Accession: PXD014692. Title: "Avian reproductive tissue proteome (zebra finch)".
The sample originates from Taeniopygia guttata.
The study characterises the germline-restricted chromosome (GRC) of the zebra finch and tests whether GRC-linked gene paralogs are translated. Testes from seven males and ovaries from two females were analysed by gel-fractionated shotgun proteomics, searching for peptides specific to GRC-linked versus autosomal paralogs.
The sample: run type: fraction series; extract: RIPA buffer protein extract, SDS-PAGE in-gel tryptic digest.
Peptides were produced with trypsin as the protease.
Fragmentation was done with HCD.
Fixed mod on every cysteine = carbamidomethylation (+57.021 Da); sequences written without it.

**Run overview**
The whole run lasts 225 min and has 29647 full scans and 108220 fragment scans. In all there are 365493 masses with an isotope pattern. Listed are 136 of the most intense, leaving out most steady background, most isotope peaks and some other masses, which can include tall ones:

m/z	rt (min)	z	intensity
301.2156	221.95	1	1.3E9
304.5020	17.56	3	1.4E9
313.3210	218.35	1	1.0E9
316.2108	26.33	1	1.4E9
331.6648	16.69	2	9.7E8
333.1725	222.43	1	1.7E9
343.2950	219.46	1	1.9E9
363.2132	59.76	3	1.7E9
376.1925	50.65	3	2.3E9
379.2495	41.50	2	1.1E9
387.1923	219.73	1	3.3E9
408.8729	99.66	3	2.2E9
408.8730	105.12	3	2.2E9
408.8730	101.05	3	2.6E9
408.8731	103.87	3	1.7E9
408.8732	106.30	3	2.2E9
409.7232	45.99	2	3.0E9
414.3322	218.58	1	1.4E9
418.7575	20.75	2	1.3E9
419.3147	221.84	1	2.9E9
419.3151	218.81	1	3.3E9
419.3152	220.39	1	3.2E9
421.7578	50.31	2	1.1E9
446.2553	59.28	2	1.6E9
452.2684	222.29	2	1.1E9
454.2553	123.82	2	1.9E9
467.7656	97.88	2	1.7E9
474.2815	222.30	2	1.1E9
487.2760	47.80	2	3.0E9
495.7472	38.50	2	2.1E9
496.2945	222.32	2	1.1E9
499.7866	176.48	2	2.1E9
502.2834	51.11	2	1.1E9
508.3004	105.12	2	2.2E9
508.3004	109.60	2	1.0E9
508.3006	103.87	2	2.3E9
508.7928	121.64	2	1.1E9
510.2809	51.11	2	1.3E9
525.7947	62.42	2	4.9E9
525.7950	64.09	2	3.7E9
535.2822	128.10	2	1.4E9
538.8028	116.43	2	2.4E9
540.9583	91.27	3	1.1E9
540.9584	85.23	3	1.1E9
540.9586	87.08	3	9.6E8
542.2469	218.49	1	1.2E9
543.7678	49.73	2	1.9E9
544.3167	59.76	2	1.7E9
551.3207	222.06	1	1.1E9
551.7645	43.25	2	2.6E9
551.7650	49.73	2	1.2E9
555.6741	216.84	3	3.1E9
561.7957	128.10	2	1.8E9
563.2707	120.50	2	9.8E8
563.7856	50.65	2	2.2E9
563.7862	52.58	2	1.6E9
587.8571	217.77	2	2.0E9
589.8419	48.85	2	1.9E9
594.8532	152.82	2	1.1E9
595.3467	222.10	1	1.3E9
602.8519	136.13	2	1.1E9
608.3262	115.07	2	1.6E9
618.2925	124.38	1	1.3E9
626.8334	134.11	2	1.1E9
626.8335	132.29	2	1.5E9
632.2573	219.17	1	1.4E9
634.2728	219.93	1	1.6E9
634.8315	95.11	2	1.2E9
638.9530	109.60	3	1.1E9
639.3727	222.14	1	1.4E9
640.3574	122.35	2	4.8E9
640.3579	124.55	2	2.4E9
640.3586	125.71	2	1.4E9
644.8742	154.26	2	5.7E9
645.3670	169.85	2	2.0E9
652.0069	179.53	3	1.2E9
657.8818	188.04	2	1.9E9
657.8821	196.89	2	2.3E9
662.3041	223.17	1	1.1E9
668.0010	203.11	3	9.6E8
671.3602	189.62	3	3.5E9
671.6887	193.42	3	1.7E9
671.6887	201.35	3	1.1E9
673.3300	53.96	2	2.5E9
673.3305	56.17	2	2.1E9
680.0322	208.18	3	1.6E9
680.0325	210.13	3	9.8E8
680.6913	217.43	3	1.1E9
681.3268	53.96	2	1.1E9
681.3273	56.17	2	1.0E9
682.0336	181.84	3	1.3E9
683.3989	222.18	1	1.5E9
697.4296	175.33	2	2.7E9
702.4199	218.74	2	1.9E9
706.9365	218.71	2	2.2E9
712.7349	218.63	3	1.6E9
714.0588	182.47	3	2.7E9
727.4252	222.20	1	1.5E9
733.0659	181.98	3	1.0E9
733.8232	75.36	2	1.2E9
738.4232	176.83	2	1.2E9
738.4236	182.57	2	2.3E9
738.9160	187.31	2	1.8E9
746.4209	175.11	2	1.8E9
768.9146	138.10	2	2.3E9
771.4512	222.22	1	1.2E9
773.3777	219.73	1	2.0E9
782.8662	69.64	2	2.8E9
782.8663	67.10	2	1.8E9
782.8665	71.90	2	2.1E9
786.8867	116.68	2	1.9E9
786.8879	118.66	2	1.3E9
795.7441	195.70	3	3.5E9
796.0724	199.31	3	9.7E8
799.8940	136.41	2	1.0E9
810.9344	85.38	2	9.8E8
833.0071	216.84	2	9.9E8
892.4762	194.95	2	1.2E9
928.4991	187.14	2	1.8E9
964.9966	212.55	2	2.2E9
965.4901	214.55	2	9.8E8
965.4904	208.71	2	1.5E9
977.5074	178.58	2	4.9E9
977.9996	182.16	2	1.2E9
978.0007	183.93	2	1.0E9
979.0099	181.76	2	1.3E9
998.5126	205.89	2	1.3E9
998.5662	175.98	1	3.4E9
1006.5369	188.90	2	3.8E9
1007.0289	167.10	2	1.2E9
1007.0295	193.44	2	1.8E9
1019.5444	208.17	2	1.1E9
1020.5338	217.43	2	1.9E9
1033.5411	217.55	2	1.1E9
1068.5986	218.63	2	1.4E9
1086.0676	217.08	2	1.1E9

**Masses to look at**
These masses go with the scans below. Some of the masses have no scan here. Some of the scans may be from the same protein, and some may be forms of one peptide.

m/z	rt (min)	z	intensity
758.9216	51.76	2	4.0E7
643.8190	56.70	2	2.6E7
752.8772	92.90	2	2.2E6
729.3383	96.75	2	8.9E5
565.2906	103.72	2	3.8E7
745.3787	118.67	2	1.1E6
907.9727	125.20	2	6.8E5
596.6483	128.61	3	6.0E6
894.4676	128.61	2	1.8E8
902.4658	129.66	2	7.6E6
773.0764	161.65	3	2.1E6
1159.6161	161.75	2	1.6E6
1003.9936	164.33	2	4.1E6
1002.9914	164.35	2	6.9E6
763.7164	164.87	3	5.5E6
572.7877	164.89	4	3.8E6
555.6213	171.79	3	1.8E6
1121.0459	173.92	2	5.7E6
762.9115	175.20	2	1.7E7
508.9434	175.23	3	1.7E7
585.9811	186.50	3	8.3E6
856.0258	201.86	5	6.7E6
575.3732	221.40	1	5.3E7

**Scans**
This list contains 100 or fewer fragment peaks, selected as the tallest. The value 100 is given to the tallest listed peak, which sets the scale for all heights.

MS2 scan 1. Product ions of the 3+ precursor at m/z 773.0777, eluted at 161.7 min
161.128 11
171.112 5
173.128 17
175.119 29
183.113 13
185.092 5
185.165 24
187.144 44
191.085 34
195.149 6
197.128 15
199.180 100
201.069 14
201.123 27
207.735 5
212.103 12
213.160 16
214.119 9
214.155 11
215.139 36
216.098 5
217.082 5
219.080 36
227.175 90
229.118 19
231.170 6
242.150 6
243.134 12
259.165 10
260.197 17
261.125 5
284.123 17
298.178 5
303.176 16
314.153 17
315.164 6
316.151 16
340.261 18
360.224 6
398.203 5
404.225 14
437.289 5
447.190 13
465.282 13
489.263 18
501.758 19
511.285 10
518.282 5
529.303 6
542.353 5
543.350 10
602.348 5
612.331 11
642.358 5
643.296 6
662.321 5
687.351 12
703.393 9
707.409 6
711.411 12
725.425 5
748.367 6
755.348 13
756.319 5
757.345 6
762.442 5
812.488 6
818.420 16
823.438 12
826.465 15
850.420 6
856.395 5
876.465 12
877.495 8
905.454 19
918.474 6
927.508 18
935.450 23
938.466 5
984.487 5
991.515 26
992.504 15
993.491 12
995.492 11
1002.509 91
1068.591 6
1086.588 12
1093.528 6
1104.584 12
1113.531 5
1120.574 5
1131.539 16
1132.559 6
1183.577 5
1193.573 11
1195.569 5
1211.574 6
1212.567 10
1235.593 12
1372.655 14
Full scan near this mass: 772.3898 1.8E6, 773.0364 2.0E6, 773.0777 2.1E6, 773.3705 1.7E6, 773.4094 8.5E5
Ranking:
* TLTGRTITLEVEPSDTIENVK at M+1 [0.99]
Source protein: Putative ubiquitin C variant 2 (B5G2P2)
Fragment annotation: 360.224: y3, 489.263: y4, 602.348: y5, 703.393: y6, 818.420: y7, 905.454: y8, 1002.509: y9, 501.758: y9^2, 1131.539: y10, 215.139: b2, 529.303: b5, 984.487: y9-H2O, 1113.531: y10-H2O, 992.504: y18-NH3^2, 197.128: b2-H2O, 298.178: b3-H2O, 725.425: b7-H2O, 826.465: b8-H2O, 1068.591: b10-H2O, 187.144: a2

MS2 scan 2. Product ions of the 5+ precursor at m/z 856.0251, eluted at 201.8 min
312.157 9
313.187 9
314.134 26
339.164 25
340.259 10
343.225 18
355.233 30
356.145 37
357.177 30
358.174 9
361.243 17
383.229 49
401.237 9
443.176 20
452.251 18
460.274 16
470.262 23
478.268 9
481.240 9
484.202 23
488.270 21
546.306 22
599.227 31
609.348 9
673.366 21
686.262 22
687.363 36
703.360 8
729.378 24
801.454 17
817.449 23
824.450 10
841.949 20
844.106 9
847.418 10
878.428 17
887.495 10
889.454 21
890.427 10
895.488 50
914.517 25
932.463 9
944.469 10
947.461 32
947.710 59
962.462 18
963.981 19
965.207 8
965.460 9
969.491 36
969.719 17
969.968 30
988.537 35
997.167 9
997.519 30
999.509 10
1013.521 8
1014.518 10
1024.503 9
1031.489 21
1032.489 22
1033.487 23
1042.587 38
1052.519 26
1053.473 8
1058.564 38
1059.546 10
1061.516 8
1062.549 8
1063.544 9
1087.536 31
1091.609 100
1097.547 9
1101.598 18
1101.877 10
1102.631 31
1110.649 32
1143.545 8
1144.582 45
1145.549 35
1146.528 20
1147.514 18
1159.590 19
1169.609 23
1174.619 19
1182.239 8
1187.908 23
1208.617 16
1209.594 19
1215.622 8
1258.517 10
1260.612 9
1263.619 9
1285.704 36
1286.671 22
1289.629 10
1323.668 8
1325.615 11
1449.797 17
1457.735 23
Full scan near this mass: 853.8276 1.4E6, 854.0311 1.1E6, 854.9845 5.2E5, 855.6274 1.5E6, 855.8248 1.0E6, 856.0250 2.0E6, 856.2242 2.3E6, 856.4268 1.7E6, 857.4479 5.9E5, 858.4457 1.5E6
Ranking:
* SISLSPEEQDSLGTWDLKDFVEDFHLGHPVASTQFLTK at M+2 [0.85]
* something unlisted [0.15]
Source protein: Phosphatidylethanolamine binding protein 4 (PEBP4, A0A674H8G1)
Fragment annotation: 361.243: y3, 824.450: y7, 895.488: y8, 1091.609: y10, 546.306: y10^2, 1285.704: y12, 841.949: y15^2, 963.981: y17^2, 1013.521: y18^2, 1144.582: y20^2, 1208.617: y21^2, 1063.544: y28^3, 1101.877: y29^3, 401.237: b4, 488.270: b5, 1457.735: y25-NH3^2, 383.229: b4-H2O, 470.262: b5-H2O, 1325.615: b13-H2O, 460.274: a5, 314.134: int. SPE, 356.145: int. PEE, 443.176: int. SPEE, 484.202: int. PEEQ, 599.227: int. PEEQD, 686.262: int. PEEQDS

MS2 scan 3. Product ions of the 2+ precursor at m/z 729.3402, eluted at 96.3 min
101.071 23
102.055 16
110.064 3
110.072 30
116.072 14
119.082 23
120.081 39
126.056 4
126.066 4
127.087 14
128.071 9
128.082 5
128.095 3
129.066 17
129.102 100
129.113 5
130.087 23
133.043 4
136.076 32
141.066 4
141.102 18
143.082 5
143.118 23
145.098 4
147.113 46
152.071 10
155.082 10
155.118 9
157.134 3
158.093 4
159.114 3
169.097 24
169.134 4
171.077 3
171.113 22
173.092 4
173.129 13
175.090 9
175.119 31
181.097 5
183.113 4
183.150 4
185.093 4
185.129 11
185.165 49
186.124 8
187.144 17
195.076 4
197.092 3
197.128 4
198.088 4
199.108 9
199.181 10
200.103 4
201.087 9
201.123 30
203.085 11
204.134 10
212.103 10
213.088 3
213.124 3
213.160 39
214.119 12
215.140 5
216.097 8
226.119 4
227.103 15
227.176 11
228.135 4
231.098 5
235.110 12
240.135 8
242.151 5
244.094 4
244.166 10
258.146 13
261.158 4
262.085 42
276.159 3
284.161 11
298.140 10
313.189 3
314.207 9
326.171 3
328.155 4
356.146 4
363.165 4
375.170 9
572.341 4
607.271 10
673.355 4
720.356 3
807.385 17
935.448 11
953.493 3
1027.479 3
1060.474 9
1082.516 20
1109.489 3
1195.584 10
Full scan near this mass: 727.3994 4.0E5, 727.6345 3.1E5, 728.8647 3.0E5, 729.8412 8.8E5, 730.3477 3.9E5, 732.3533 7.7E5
Ranking:
* TCIFQSLSESER at M+1 [0.99]
Source protein: Phosphatidylethanolamine binding protein 4 (PEBP4, A0A674H8G1)
Fragment annotation: 175.119: y1, 607.271: y5, 720.356: y6, 807.385: y7, 935.448: y8, 1082.516: y9, 1195.584: y10, 262.085: b2, 375.170: b3, 158.093: y1-NH3, 101.071: immonium Q, 102.055: immonium E, 120.081: immonium F, 129.113: immonium R, 133.043: immonium C(cam)

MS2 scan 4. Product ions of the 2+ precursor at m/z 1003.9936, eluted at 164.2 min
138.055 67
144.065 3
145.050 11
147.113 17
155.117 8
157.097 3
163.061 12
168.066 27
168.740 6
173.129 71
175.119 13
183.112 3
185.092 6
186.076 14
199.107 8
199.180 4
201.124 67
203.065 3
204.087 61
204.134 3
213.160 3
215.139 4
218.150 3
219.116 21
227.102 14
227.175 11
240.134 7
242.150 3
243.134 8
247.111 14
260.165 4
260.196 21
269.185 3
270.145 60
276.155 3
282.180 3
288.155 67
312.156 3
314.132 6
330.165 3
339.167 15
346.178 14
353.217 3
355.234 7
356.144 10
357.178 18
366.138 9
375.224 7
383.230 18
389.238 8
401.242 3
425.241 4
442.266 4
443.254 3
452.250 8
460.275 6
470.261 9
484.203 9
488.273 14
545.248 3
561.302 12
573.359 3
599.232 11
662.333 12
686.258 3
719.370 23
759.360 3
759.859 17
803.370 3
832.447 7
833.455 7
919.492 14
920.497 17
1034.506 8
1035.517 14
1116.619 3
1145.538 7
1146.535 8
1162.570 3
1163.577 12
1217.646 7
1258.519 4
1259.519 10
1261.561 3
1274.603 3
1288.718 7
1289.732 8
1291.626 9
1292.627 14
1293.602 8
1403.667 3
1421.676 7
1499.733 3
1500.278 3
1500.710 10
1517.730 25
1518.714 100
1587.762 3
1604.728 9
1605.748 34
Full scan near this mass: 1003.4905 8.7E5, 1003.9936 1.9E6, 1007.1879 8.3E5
Ranking:
* SISLSPEEQDSLGTWDLK at M+2 [0.85]
* SISLSPEEQ(+0.98)DSLGTWDLK at M+1 [0.10]
A deamidated peptide is hard to tell from a heavier isotope of the unmodified one.
Source protein: Phosphatidylethanolamine binding protein 4 (PEBP4, A0A674H8G1)
Fragment annotation (first sequence): 147.113: y1, 260.196: y2, 375.224: y3, 561.302: y4, 719.370: y6, 832.447: y7, 919.492: y8, 1034.506: y9, 1162.570: y10, 1291.626: y11, 1517.730: y13, 759.360: y13^2, 1604.728: y14, 201.124: b2, 288.155: b3, 401.242: b4, 488.273: b5, 1145.538: y10-NH3, 1274.603: y11-NH3, 183.112: b2-H2O, 270.145: b3-H2O, 383.230: b4-H2O, 470.261: b5-H2O, 173.129: a2, 260.165: a3, 460.275: a5, 314.132: int. SPE, 356.144: int. PEE, 484.203: int. PEEQ, 599.232: int. PEEQD, 686.258: int. PEEQDS, 759.859: y13^2+i, 833.455: y7+i, 920.497: y8+i, 1035.517: y9+i, 1146.535: y10-NH3+i, 1163.577: y10+i, 1292.627: y11+i

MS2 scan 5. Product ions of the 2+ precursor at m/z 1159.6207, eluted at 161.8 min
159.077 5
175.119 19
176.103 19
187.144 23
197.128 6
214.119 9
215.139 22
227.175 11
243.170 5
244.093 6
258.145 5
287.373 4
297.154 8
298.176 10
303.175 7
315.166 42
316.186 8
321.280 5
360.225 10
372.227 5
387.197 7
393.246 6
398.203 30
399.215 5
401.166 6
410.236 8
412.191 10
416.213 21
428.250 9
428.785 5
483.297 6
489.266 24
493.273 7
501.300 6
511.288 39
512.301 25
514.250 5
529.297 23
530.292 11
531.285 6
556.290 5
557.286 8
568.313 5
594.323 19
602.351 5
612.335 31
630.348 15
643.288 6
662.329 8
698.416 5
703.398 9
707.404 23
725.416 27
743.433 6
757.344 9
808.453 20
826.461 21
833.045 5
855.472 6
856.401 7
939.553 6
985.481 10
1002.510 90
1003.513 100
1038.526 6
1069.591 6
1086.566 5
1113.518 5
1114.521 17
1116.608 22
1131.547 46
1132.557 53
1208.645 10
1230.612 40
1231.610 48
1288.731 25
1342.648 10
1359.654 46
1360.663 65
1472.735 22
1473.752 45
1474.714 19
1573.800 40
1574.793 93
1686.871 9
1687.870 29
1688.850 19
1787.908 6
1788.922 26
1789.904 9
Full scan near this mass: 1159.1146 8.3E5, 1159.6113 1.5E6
Ranking:
* TLTGRTITLEVEPSDTIENVK at M+2 [0.99]
Source protein: Putative ubiquitin C variant 2 (B5G2P2)
Fragment annotation: 360.225: y3, 489.266: y4, 602.351: y5, 703.398: y6, 1002.510: y9, 1131.547: y10, 1230.612: y11, 1359.654: y12, 1472.735: y13, 1573.800: y14, 1686.871: y15, 1787.908: y16, 215.139: b2, 316.186: b3, 630.348: b6, 743.433: b7, 985.481: y9-NH3, 1114.521: y10-NH3, 1342.648: y12-NH3, 197.128: b2-H2O, 298.176: b3-H2O, 612.335: b6-H2O, 725.416: b7-H2O, 939.553: b9-H2O, 1069.591: b10-NH3, 187.144: a2, 401.166: int. PSDT, 514.250: int. PSDTI, 643.288: int. PSDTIE, 1003.513: y9+i, 1132.557: y10+i, 1231.610: y11+i, 1360.663: y12+i, 1574.793: y14+i, 1687.870: y15+i, 1788.922: y16+i

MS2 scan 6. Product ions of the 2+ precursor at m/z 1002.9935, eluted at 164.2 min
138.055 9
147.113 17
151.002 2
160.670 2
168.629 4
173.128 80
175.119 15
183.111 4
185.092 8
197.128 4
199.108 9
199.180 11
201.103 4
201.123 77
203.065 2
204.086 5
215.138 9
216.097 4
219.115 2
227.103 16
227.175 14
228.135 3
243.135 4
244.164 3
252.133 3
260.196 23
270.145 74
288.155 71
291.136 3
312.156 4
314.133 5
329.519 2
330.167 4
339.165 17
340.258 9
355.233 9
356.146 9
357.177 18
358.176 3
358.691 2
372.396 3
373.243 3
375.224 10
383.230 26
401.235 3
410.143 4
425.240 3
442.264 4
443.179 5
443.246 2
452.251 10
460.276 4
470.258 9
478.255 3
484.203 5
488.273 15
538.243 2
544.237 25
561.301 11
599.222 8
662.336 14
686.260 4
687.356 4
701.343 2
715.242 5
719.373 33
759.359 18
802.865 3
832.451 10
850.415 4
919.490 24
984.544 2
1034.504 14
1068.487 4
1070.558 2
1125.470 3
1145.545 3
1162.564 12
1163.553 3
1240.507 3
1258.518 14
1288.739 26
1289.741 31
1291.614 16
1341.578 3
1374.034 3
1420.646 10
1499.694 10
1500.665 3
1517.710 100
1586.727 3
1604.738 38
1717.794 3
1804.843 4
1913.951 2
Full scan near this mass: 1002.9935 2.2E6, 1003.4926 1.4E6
Ranking:
* SISLSPEEQDSLGTWDLK [0.99]
Source protein: Phosphatidylethanolamine binding protein 4 (PEBP4, A0A674H8G1)
Fragment annotation: 147.113: y1, 260.196: y2, 375.224: y3, 561.301: y4, 719.373: y6, 832.451: y7, 919.490: y8, 1034.504: y9, 1162.564: y10, 1291.614: y11, 1420.646: y12, 1517.710: y13, 759.359: y13^2, 1604.738: y14, 802.865: y14^2, 1717.794: y15, 1804.843: y16, 201.123: b2, 288.155: b3, 401.235: b4, 488.273: b5, 1145.545: y10-NH3, 1499.694: y13-H2O, 1500.665: y13-NH3, 1586.727: y14-H2O, 850.415: y15-H2O^2, 183.111: b2-H2O, 270.145: b3-H2O, 383.230: b4-H2O, 470.258: b5-H2O, 1068.487: b10-H2O, 173.128: a2, 373.243: a4, 460.276: a5, 185.092: int. SP, 199.108: int. PE-CO, 203.065: int. DS, 227.103: int. PE, 314.133: int. SPE, 356.146: int. PEE, 443.179: int. SPEE, 484.203: int. PEEQ, 686.260: int. PEEQDS

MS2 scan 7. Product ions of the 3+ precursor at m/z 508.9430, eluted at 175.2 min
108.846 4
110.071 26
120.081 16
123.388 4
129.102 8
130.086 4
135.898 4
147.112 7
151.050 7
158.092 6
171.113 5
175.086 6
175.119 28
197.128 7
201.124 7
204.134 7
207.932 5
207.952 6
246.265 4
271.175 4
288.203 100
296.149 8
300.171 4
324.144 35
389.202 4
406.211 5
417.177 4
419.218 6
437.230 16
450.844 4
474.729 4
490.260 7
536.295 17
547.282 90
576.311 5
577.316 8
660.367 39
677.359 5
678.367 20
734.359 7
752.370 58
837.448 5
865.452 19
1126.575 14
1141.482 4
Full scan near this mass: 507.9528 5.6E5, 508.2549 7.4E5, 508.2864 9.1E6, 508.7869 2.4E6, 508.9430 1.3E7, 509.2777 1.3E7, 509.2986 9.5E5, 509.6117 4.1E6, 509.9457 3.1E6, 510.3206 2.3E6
Ranking:
* HWLVTDILGSDLR [0.99]
Source protein: Phosphatidylethanolamine binding protein 4 (PEBP4, A0A674H8G1)
Fragment annotation: 175.119: y1, 288.203: y2, 490.260: y4, 547.282: y5, 660.367: y6, 324.144: b2, 437.230: b3, 536.295: b4, 752.370: b6, 865.452: b7, 158.092: y1-NH3, 271.175: y2-NH3, 419.218: b3-H2O, 734.359: b6-H2O, 296.149: a2, 171.113: int. LG, 201.124: int. VT, 300.171: int. WL, 110.071: immonium H

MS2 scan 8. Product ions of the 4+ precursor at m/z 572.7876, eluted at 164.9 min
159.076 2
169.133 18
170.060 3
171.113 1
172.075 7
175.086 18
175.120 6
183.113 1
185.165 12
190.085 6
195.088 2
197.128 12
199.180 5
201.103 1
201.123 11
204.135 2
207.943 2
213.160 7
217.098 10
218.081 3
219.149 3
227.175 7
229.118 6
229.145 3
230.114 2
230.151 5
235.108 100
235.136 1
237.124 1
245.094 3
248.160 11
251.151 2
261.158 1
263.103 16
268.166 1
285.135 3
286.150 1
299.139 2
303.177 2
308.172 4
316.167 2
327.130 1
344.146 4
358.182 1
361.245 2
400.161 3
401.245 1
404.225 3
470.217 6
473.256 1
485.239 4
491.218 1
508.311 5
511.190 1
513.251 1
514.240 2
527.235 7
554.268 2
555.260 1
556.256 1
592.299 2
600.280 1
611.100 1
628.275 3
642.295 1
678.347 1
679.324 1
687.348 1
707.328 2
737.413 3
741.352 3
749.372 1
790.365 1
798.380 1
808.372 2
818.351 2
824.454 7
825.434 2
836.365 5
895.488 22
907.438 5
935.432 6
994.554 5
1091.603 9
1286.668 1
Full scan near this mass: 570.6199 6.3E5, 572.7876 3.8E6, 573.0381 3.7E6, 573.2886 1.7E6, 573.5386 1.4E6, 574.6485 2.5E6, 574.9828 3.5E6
Ranking:
* DFVEDFHLGHPVASTQFLTK [0.99]
Source protein: Phosphatidylethanolamine binding protein 4 (PEBP4, A0A674H8G1)
Fragment annotation: 248.160: y2, 361.245: y3, 508.311: y4, 737.413: y6, 824.454: y7, 895.488: y8, 994.554: y9, 1091.603: y10, 263.103: b2, 491.218: b4, 230.151: y2-H2O, 245.094: b2-H2O, 235.108: a2, 159.076: int. AS, 169.133: int. PV-CO, 171.113: int. LG, 195.088: int. GH, 197.128: int. PV, 201.123: int. VE-CO, 229.118: int. VE, 230.114: int. TQ, 251.151: int. HL, 261.158: int. FL, 268.166: int. PVA, 285.135: int. FH, 308.172: int. HLG, 344.146: int. VED, 400.161: int. DFH

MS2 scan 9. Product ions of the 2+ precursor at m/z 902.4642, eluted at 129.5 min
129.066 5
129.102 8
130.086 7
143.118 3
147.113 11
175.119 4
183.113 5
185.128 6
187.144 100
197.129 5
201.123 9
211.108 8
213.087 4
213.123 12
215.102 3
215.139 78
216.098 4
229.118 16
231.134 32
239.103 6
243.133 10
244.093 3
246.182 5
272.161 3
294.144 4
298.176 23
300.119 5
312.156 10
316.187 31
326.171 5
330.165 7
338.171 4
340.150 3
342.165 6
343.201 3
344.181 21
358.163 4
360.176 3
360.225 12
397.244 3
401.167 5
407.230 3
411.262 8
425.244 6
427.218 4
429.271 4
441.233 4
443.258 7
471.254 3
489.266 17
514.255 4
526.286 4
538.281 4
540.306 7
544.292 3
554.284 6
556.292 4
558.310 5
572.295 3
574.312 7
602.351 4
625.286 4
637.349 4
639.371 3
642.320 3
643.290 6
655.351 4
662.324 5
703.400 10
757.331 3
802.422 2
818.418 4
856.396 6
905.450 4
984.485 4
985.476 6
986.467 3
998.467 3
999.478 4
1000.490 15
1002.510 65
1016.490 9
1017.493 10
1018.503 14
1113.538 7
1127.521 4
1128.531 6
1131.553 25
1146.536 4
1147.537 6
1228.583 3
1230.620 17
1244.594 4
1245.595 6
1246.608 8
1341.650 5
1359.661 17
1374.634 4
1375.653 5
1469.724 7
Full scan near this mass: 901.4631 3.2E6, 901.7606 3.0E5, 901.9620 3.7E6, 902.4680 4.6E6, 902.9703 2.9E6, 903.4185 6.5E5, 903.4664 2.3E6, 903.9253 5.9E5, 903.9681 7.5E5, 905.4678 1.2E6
Ranking: no confident match

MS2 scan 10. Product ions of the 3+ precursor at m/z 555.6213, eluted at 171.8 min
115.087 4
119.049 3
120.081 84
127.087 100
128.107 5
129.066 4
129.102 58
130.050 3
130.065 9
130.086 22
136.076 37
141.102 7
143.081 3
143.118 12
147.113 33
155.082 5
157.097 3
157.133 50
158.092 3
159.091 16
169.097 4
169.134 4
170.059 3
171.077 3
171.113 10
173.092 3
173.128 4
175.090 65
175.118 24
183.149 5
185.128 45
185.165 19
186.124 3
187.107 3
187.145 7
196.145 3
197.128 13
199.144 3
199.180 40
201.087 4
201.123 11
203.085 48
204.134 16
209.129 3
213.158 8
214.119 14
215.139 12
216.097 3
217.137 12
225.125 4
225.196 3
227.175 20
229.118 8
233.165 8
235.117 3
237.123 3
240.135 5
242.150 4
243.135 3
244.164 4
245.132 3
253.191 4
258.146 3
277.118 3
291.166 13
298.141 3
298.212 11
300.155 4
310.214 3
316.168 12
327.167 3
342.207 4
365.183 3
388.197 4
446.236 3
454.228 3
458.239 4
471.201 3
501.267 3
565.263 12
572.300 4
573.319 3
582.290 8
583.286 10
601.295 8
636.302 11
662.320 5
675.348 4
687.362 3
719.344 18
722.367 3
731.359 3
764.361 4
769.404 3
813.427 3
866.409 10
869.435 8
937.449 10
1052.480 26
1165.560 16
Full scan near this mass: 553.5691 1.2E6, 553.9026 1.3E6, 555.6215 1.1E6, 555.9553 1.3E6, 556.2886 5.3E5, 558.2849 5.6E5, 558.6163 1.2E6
Ranking:
* AMIAIIDAFHQYSGK [0.99]
Source protein: Protein S100-B (B5FXV2)
Fragment annotation: 147.113: y1, 204.134: y2, 291.166: y3, 454.228: y4, 582.290: y5, 719.344: y6, 866.409: y7, 937.449: y8, 1052.480: y9, 1165.560: y10, 583.286: y10^2, 675.348: y12^2, 203.085: b2, 316.168: b3, 731.359: b13^2, 129.102: y1-H2O, 130.086: y1-NH3, 186.124: y2-H2O, 187.107: y2-NH3, 565.263: y5-NH3, 175.090: a2, 298.212: int. IAI, 300.155: int. IDA, 471.201: int. DAFH, 120.081: immonium F, 136.076: immonium Y

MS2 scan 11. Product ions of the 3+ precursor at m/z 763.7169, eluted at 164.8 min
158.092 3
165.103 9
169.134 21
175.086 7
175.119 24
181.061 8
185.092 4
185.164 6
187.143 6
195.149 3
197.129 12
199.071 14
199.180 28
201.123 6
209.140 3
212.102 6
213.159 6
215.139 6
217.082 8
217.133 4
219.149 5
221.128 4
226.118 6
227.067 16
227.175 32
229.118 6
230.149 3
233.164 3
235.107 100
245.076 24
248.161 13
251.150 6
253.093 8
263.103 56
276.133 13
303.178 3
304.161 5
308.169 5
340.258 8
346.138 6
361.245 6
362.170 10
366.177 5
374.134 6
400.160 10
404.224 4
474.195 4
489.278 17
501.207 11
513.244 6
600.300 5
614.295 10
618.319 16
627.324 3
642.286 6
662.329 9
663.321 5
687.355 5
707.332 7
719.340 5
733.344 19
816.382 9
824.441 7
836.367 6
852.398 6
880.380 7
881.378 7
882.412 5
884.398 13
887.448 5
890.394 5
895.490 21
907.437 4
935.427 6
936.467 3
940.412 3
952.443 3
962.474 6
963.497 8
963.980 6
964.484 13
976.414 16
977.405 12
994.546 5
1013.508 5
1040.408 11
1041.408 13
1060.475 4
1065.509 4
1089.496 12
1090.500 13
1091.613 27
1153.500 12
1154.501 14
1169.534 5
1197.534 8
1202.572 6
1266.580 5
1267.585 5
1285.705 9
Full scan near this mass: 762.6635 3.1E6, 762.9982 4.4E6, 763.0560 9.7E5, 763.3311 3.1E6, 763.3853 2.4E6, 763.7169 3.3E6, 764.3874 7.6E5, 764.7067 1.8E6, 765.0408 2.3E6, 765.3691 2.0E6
Ranking:
* DFVEDFHLGHPVASTQFLTK at M+1 [0.99]
Source protein: Phosphatidylethanolamine binding protein 4 (PEBP4, A0A674H8G1)
Fragment annotation: 248.161: y2, 361.245: y3, 824.441: y7, 895.490: y8, 994.546: y9, 1091.613: y10, 1285.705: y12, 963.980: y17^2, 263.103: b2, 362.170: b3, 1060.475: b9, 1197.534: b10, 230.149: y2-H2O, 882.412: b16-NH3^2, 235.107: a2, 1169.534: a10, 400.160: int. DFH, 513.244: int. DFHL, 964.484: y17^2+i

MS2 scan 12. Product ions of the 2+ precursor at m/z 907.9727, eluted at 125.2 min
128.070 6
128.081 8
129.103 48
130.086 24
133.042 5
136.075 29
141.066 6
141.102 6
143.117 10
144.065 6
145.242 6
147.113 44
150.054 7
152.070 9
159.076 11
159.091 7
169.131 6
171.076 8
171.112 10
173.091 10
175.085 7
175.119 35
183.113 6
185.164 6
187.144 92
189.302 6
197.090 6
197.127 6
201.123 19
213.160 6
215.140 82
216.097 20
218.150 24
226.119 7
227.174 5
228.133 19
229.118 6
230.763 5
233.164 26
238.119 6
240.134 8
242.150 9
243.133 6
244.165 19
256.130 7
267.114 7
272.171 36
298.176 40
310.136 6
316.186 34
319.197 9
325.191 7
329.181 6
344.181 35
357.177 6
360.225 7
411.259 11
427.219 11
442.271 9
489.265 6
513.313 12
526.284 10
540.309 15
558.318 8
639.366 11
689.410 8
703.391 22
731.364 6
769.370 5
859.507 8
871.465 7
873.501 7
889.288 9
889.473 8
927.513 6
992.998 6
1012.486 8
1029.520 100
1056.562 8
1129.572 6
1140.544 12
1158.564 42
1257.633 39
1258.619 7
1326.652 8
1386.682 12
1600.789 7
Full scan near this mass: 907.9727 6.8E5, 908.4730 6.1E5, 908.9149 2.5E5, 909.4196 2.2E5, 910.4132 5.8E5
Ranking:
* TITLEVEPNDTIENVK [0.99]
Source protein: a variant or close relative of Putative ubiquitin C variant 2 (B5G2P2)
Fragment annotation: 147.113: y1, 360.225: y3, 489.265: y4, 703.391: y6, 1029.520: y9, 1158.564: y10, 1257.633: y11, 1386.682: y12, 1600.789: y14, 215.140: b2, 316.186: b3, 558.318: b5, 129.103: y1-H2O, 130.086: y1-NH3, 1012.486: y9-NH3, 1140.544: y10-H2O, 197.127: b2-H2O, 298.176: b3-H2O, 411.259: b4-H2O, 540.309: b5-H2O, 639.366: b6-H2O, 187.144: a2, 201.123: int. EV-CO, 229.118: int. EV, 243.133: int. LE, 344.181: int. TLE, 357.177: int. IEN

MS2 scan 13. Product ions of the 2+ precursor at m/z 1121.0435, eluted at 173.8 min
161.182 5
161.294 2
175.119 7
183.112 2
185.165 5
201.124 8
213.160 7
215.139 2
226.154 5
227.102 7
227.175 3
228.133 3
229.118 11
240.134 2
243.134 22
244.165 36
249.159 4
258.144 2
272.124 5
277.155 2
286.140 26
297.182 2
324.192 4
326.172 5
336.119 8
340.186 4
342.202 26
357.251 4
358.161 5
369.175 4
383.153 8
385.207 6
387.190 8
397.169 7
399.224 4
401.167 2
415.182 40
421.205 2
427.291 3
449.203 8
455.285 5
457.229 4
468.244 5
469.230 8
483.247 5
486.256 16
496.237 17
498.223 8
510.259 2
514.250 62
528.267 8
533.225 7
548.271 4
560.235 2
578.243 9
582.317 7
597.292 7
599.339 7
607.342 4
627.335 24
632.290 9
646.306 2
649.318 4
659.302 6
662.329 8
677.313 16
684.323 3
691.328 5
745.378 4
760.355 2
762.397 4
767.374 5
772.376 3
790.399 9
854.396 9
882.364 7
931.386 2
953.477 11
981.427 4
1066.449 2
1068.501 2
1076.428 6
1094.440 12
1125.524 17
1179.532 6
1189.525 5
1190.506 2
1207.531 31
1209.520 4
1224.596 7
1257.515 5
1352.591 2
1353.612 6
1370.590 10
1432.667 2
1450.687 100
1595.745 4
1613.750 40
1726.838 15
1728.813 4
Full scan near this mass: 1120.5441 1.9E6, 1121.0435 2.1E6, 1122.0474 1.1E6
Ranking:
* GDLEVIYPEVGDVSCSYIPK at M+1 [0.99]
Source protein: Phosphatidylethanolamine binding protein 4 (PEBP4, A0A674H8G1)
Fragment annotation: 244.165: y2, 357.251: y3, 607.342: y5, 767.374: y6, 953.477: y8, 1068.501: y9, 1125.524: y10, 1224.596: y11, 677.313: y12^2, 1450.687: y13, 1613.750: y14, 1726.838: y15, 286.140: b3, 415.182: b4, 514.250: b5, 627.335: b6, 790.399: b7, 226.154: y2-H2O, 1432.667: y13-H2O, 1595.745: y14-H2O, 397.169: b4-H2O, 496.237: b5-H2O, 258.144: a3, 387.190: a4, 486.256: a5, 599.339: a6, 185.165: int. VI-CO, 201.124: int. DL-CO, 213.160: int. VI, 215.139: int. LE-CO, 227.102: int. PE, 229.118: int. DL, 243.134: int. LE, 249.159: int. IY-CO, 272.124: int. VGD, 277.155: int. IY, 324.192: int. LEV-H2O, 326.172: int. PEV, 342.202: int. LEV, 358.161: int. DLE, 401.167: int. EVGD, 455.285: int. LEVI, 457.229: int. DLEV, 498.223: int. PEVGD

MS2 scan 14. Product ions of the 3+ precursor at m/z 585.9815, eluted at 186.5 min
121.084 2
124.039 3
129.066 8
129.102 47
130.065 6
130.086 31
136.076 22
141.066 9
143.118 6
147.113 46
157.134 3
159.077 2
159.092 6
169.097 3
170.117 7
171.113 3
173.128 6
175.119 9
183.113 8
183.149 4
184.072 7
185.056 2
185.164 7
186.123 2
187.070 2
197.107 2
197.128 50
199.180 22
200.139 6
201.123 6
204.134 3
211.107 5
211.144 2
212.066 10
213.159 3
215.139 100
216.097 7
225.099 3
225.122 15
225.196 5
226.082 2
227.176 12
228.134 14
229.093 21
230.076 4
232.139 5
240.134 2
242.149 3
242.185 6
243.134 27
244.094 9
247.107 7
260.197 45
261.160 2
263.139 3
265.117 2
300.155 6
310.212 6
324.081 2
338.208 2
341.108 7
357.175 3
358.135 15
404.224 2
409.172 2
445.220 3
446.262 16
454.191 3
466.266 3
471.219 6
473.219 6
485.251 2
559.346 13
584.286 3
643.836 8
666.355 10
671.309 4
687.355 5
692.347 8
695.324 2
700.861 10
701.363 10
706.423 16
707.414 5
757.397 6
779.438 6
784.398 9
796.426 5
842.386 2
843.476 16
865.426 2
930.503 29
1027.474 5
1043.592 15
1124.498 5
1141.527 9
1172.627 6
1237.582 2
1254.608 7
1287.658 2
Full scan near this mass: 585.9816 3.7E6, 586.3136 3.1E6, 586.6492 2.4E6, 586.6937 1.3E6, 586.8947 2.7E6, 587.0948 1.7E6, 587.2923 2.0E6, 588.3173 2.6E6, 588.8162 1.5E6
Ranking:
* ELINNELSHFLGEIK [0.99]
Source protein: Protein S100-B (B5FXV2)
Fragment annotation: 147.113: y1, 260.197: y2, 446.262: y4, 559.346: y5, 706.423: y6, 843.476: y7, 930.503: y8, 1043.592: y9, 1172.627: y10, 643.836: y11^2, 700.861: y12^2, 757.397: y13^2, 243.134: b2, 129.102: y1-H2O, 130.086: y1-NH3, 242.185: y2-H2O, 692.347: y12-NH3^2, 225.122: b2-H2O, 338.208: b3-H2O, 695.324: b6-H2O, 215.139: a2, 143.118: int. LG-CO, 159.077: int. GE-CO, 171.113: int. LG, 173.128: int. LS-CO, 183.113: int. LS-H2O, 187.070: int. GE, 199.180: int. LI-CO, 200.139: int. IN-CO, 201.123: int. LS, 216.097: int. NE-CO, 225.099: int. SH, 226.082: int. NE-H2O, 227.176: int. LI, 228.134: int. IN, 229.093: int. NN, 244.094: int. NE, 261.160: int. FL, 300.155: int. LGE, 357.175: int. NEL, 358.135: int. NNE, 471.219: int. INNE, 485.251: int. LSHF, 701.363: y12^2+i

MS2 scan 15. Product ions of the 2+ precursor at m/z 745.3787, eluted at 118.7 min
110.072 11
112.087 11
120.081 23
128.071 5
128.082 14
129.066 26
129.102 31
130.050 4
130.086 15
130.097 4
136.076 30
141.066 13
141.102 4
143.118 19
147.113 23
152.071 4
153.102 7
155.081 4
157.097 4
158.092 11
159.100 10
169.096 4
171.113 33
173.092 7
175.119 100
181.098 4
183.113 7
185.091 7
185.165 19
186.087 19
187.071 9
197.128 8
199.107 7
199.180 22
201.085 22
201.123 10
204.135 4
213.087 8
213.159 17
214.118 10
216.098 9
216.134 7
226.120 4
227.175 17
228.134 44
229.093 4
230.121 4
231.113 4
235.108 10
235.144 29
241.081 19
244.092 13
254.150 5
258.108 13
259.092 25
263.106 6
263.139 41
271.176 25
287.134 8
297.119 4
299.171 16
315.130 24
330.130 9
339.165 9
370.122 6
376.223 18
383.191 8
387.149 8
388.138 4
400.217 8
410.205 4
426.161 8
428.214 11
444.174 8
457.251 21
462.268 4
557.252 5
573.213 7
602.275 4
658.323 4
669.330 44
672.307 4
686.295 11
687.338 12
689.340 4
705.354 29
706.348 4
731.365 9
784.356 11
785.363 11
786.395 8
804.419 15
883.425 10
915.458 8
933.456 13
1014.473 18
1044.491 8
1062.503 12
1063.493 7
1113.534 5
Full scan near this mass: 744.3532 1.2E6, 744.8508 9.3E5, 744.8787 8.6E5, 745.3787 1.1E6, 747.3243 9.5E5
Ranking:
* YVLVMVDPDAPNR at M+1 [0.99]
Source protein: Phosphatidylethanolamine binding protein 4 (PEBP4, A0A674H8G1)
Fragment annotation: 175.119: y1, 457.251: y4, 669.330: y6, 784.356: y7, 883.425: y8, 1014.473: y9, 1113.534: y10, 263.139: b2, 376.223: b3, 158.092: y1-NH3, 235.144: a2, 112.087: immonium R-NH3, 136.076: immonium Y, 785.363: y7+i

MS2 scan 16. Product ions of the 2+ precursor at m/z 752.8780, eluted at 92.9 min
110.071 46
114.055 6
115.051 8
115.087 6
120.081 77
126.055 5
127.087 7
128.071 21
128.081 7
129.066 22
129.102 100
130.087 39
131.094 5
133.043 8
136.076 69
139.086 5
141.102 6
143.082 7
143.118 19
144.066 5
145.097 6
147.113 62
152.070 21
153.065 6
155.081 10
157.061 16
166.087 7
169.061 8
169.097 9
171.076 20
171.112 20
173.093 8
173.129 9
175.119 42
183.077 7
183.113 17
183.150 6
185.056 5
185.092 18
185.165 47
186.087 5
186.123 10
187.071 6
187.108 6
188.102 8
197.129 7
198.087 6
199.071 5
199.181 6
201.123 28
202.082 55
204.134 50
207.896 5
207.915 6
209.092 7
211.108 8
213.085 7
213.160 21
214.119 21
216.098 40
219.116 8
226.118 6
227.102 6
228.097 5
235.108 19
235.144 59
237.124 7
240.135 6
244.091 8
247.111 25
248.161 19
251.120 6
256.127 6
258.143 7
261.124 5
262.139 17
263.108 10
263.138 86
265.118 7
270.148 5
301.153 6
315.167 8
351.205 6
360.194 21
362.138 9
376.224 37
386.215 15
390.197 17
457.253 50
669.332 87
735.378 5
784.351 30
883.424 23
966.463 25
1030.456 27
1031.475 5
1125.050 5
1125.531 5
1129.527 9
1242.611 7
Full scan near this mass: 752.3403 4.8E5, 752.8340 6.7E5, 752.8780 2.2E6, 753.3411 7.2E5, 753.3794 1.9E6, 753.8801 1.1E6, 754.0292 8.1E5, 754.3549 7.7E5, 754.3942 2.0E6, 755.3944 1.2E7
Ranking:
* YVLVM(+15.99)VDPDAPNR [0.99]
Source protein: Phosphatidylethanolamine binding protein 4 (PEBP4, A0A674H8G1)
Fragment annotation: 175.119: y1, 386.215: y3, 457.253: y4, 669.332: y6, 784.351: y7, 883.424: y8, 1030.456: y9, 1129.527: y10, 1242.611: y11, 263.138: b2, 376.224: b3, 966.463: y9-CH4SO, 235.144: a2, 360.194: int. LVM(+15.99), 362.138: int. M(+15.99)VD, 136.076: immonium Y

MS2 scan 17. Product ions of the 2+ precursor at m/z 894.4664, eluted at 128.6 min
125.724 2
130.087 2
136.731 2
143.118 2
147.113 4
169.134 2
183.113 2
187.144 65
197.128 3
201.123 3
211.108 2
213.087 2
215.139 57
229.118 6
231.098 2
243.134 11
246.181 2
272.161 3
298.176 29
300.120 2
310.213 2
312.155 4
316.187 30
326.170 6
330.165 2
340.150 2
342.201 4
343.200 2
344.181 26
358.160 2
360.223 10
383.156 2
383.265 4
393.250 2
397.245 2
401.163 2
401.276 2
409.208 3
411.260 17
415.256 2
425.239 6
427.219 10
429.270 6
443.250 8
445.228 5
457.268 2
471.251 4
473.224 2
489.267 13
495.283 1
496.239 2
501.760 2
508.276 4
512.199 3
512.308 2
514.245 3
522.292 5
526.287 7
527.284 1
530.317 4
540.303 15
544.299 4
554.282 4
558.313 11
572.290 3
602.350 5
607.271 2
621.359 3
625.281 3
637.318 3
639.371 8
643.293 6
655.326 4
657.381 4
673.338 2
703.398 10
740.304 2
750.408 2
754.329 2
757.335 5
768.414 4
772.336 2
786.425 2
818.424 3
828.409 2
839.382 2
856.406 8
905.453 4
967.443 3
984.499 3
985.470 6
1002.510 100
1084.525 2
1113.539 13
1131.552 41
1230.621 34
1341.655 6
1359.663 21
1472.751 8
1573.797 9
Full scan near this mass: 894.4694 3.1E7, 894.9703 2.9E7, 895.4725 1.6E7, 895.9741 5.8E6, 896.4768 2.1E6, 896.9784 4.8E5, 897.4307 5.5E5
Ranking:
* TITLEVEPSDTIENVK [0.99]
Source protein: Putative ubiquitin C variant 2 (B5G2P2)
Fragment annotation: 147.113: y1, 246.181: y2, 360.223: y3, 489.267: y4, 602.350: y5, 703.398: y6, 818.424: y7, 905.453: y8, 1002.510: y9, 501.760: y9^2, 1131.552: y10, 1230.621: y11, 1359.663: y12, 1472.751: y13, 1573.797: y14, 215.139: b2, 316.187: b3, 429.270: b4, 558.313: b5, 657.381: b6, 786.425: b7, 130.087: y1-NH3, 343.200: y3-NH3, 471.251: y4-H2O, 984.499: y9-H2O, 1113.539: y10-H2O, 1341.655: y12-H2O, 197.128: b2-H2O, 298.176: b3-H2O, 411.260: b4-H2O, 540.303: b5-H2O, 639.371: b6-H2O, 768.414: b7-H2O, 187.144: a2, 401.276: a4, 530.317: a5, 201.123: int. EV-CO, 211.108: int. EV-H2O, 229.118: int. EV, 243.134: int. LE, 300.120: int. PSD, 312.155: int. DTI-H2O, 326.170: int. VEP, 330.165: int. DTI, 340.150: int. EVE-H2O, 342.201: int. LEV, 344.181: int. TLE, 358.160: int. EVE, 443.250: int. TLEV, 457.268: int. ITLE, 643.293: int. PSDTIE

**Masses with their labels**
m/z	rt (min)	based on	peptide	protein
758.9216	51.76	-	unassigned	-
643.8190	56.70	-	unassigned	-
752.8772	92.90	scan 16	YVLVM(+15.99)VDPDAPNR	PEBP4
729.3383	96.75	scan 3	TCIFQSLSESER at M+1	PEBP4
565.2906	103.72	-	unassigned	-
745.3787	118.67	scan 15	YVLVMVDPDAPNR at M+1	PEBP4
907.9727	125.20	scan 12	TITLEVEPNDTIENVK	a variant or close relative of Putative ubiquitin C variant 2 (B5G2P2)
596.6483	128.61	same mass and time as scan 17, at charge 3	TITLEVEPSDTIENVK	Putative ubiquitin C variant 2 (B5G2P2)
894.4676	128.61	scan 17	TITLEVEPSDTIENVK	Putative ubiquitin C variant 2 (B5G2P2)
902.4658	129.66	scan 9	unassigned	-
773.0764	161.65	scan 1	TLTGRTITLEVEPSDTIENVK at M+1	Putative ubiquitin C variant 2 (B5G2P2)
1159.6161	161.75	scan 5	TLTGRTITLEVEPSDTIENVK at M+2	Putative ubiquitin C variant 2 (B5G2P2)
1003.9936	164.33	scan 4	SISLSPEEQDSLGTWDLK at M+2	PEBP4
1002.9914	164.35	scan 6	SISLSPEEQDSLGTWDLK	PEBP4
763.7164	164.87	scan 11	DFVEDFHLGHPVASTQFLTK at M+1	PEBP4
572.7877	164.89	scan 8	DFVEDFHLGHPVASTQFLTK	PEBP4
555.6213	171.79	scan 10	AMIAIIDAFHQYSGK	Protein S100-B (B5FXV2)
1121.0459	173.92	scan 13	GDLEVIYPEVGDVSCSYIPK at M+1	PEBP4
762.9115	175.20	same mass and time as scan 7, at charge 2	HWLVTDILGSDLR	PEBP4
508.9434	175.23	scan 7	HWLVTDILGSDLR	PEBP4
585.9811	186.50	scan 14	ELINNELSHFLGEIK	Protein S100-B (B5FXV2)
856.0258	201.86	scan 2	SISLSPEEQDSLGTWDLKDFVEDFHLGHPVASTQFLTK at M+2	PEBP4
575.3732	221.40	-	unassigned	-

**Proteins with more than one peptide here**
- Scans 1, 5, 12 and 17: 3 peptides of Putative ubiquitin C variant 2 (B5G2P2) or of its close relatives.
- Scans 2, 3, 4, 6, 7, 8, 11, 13, 15 and 16: 7 peptides of Phosphatidylethanolamine binding protein 4 (PEBP4, A0A674H8G1). These scans cover residues 59-70, 75-94, 122-134, 144-156 and 194-231 of its 235 residues.
- Scans 10 and 14: 2 peptides of Protein S100-B (B5FXV2). These scans cover residues 7-21 and 35-49 of its 92 residues.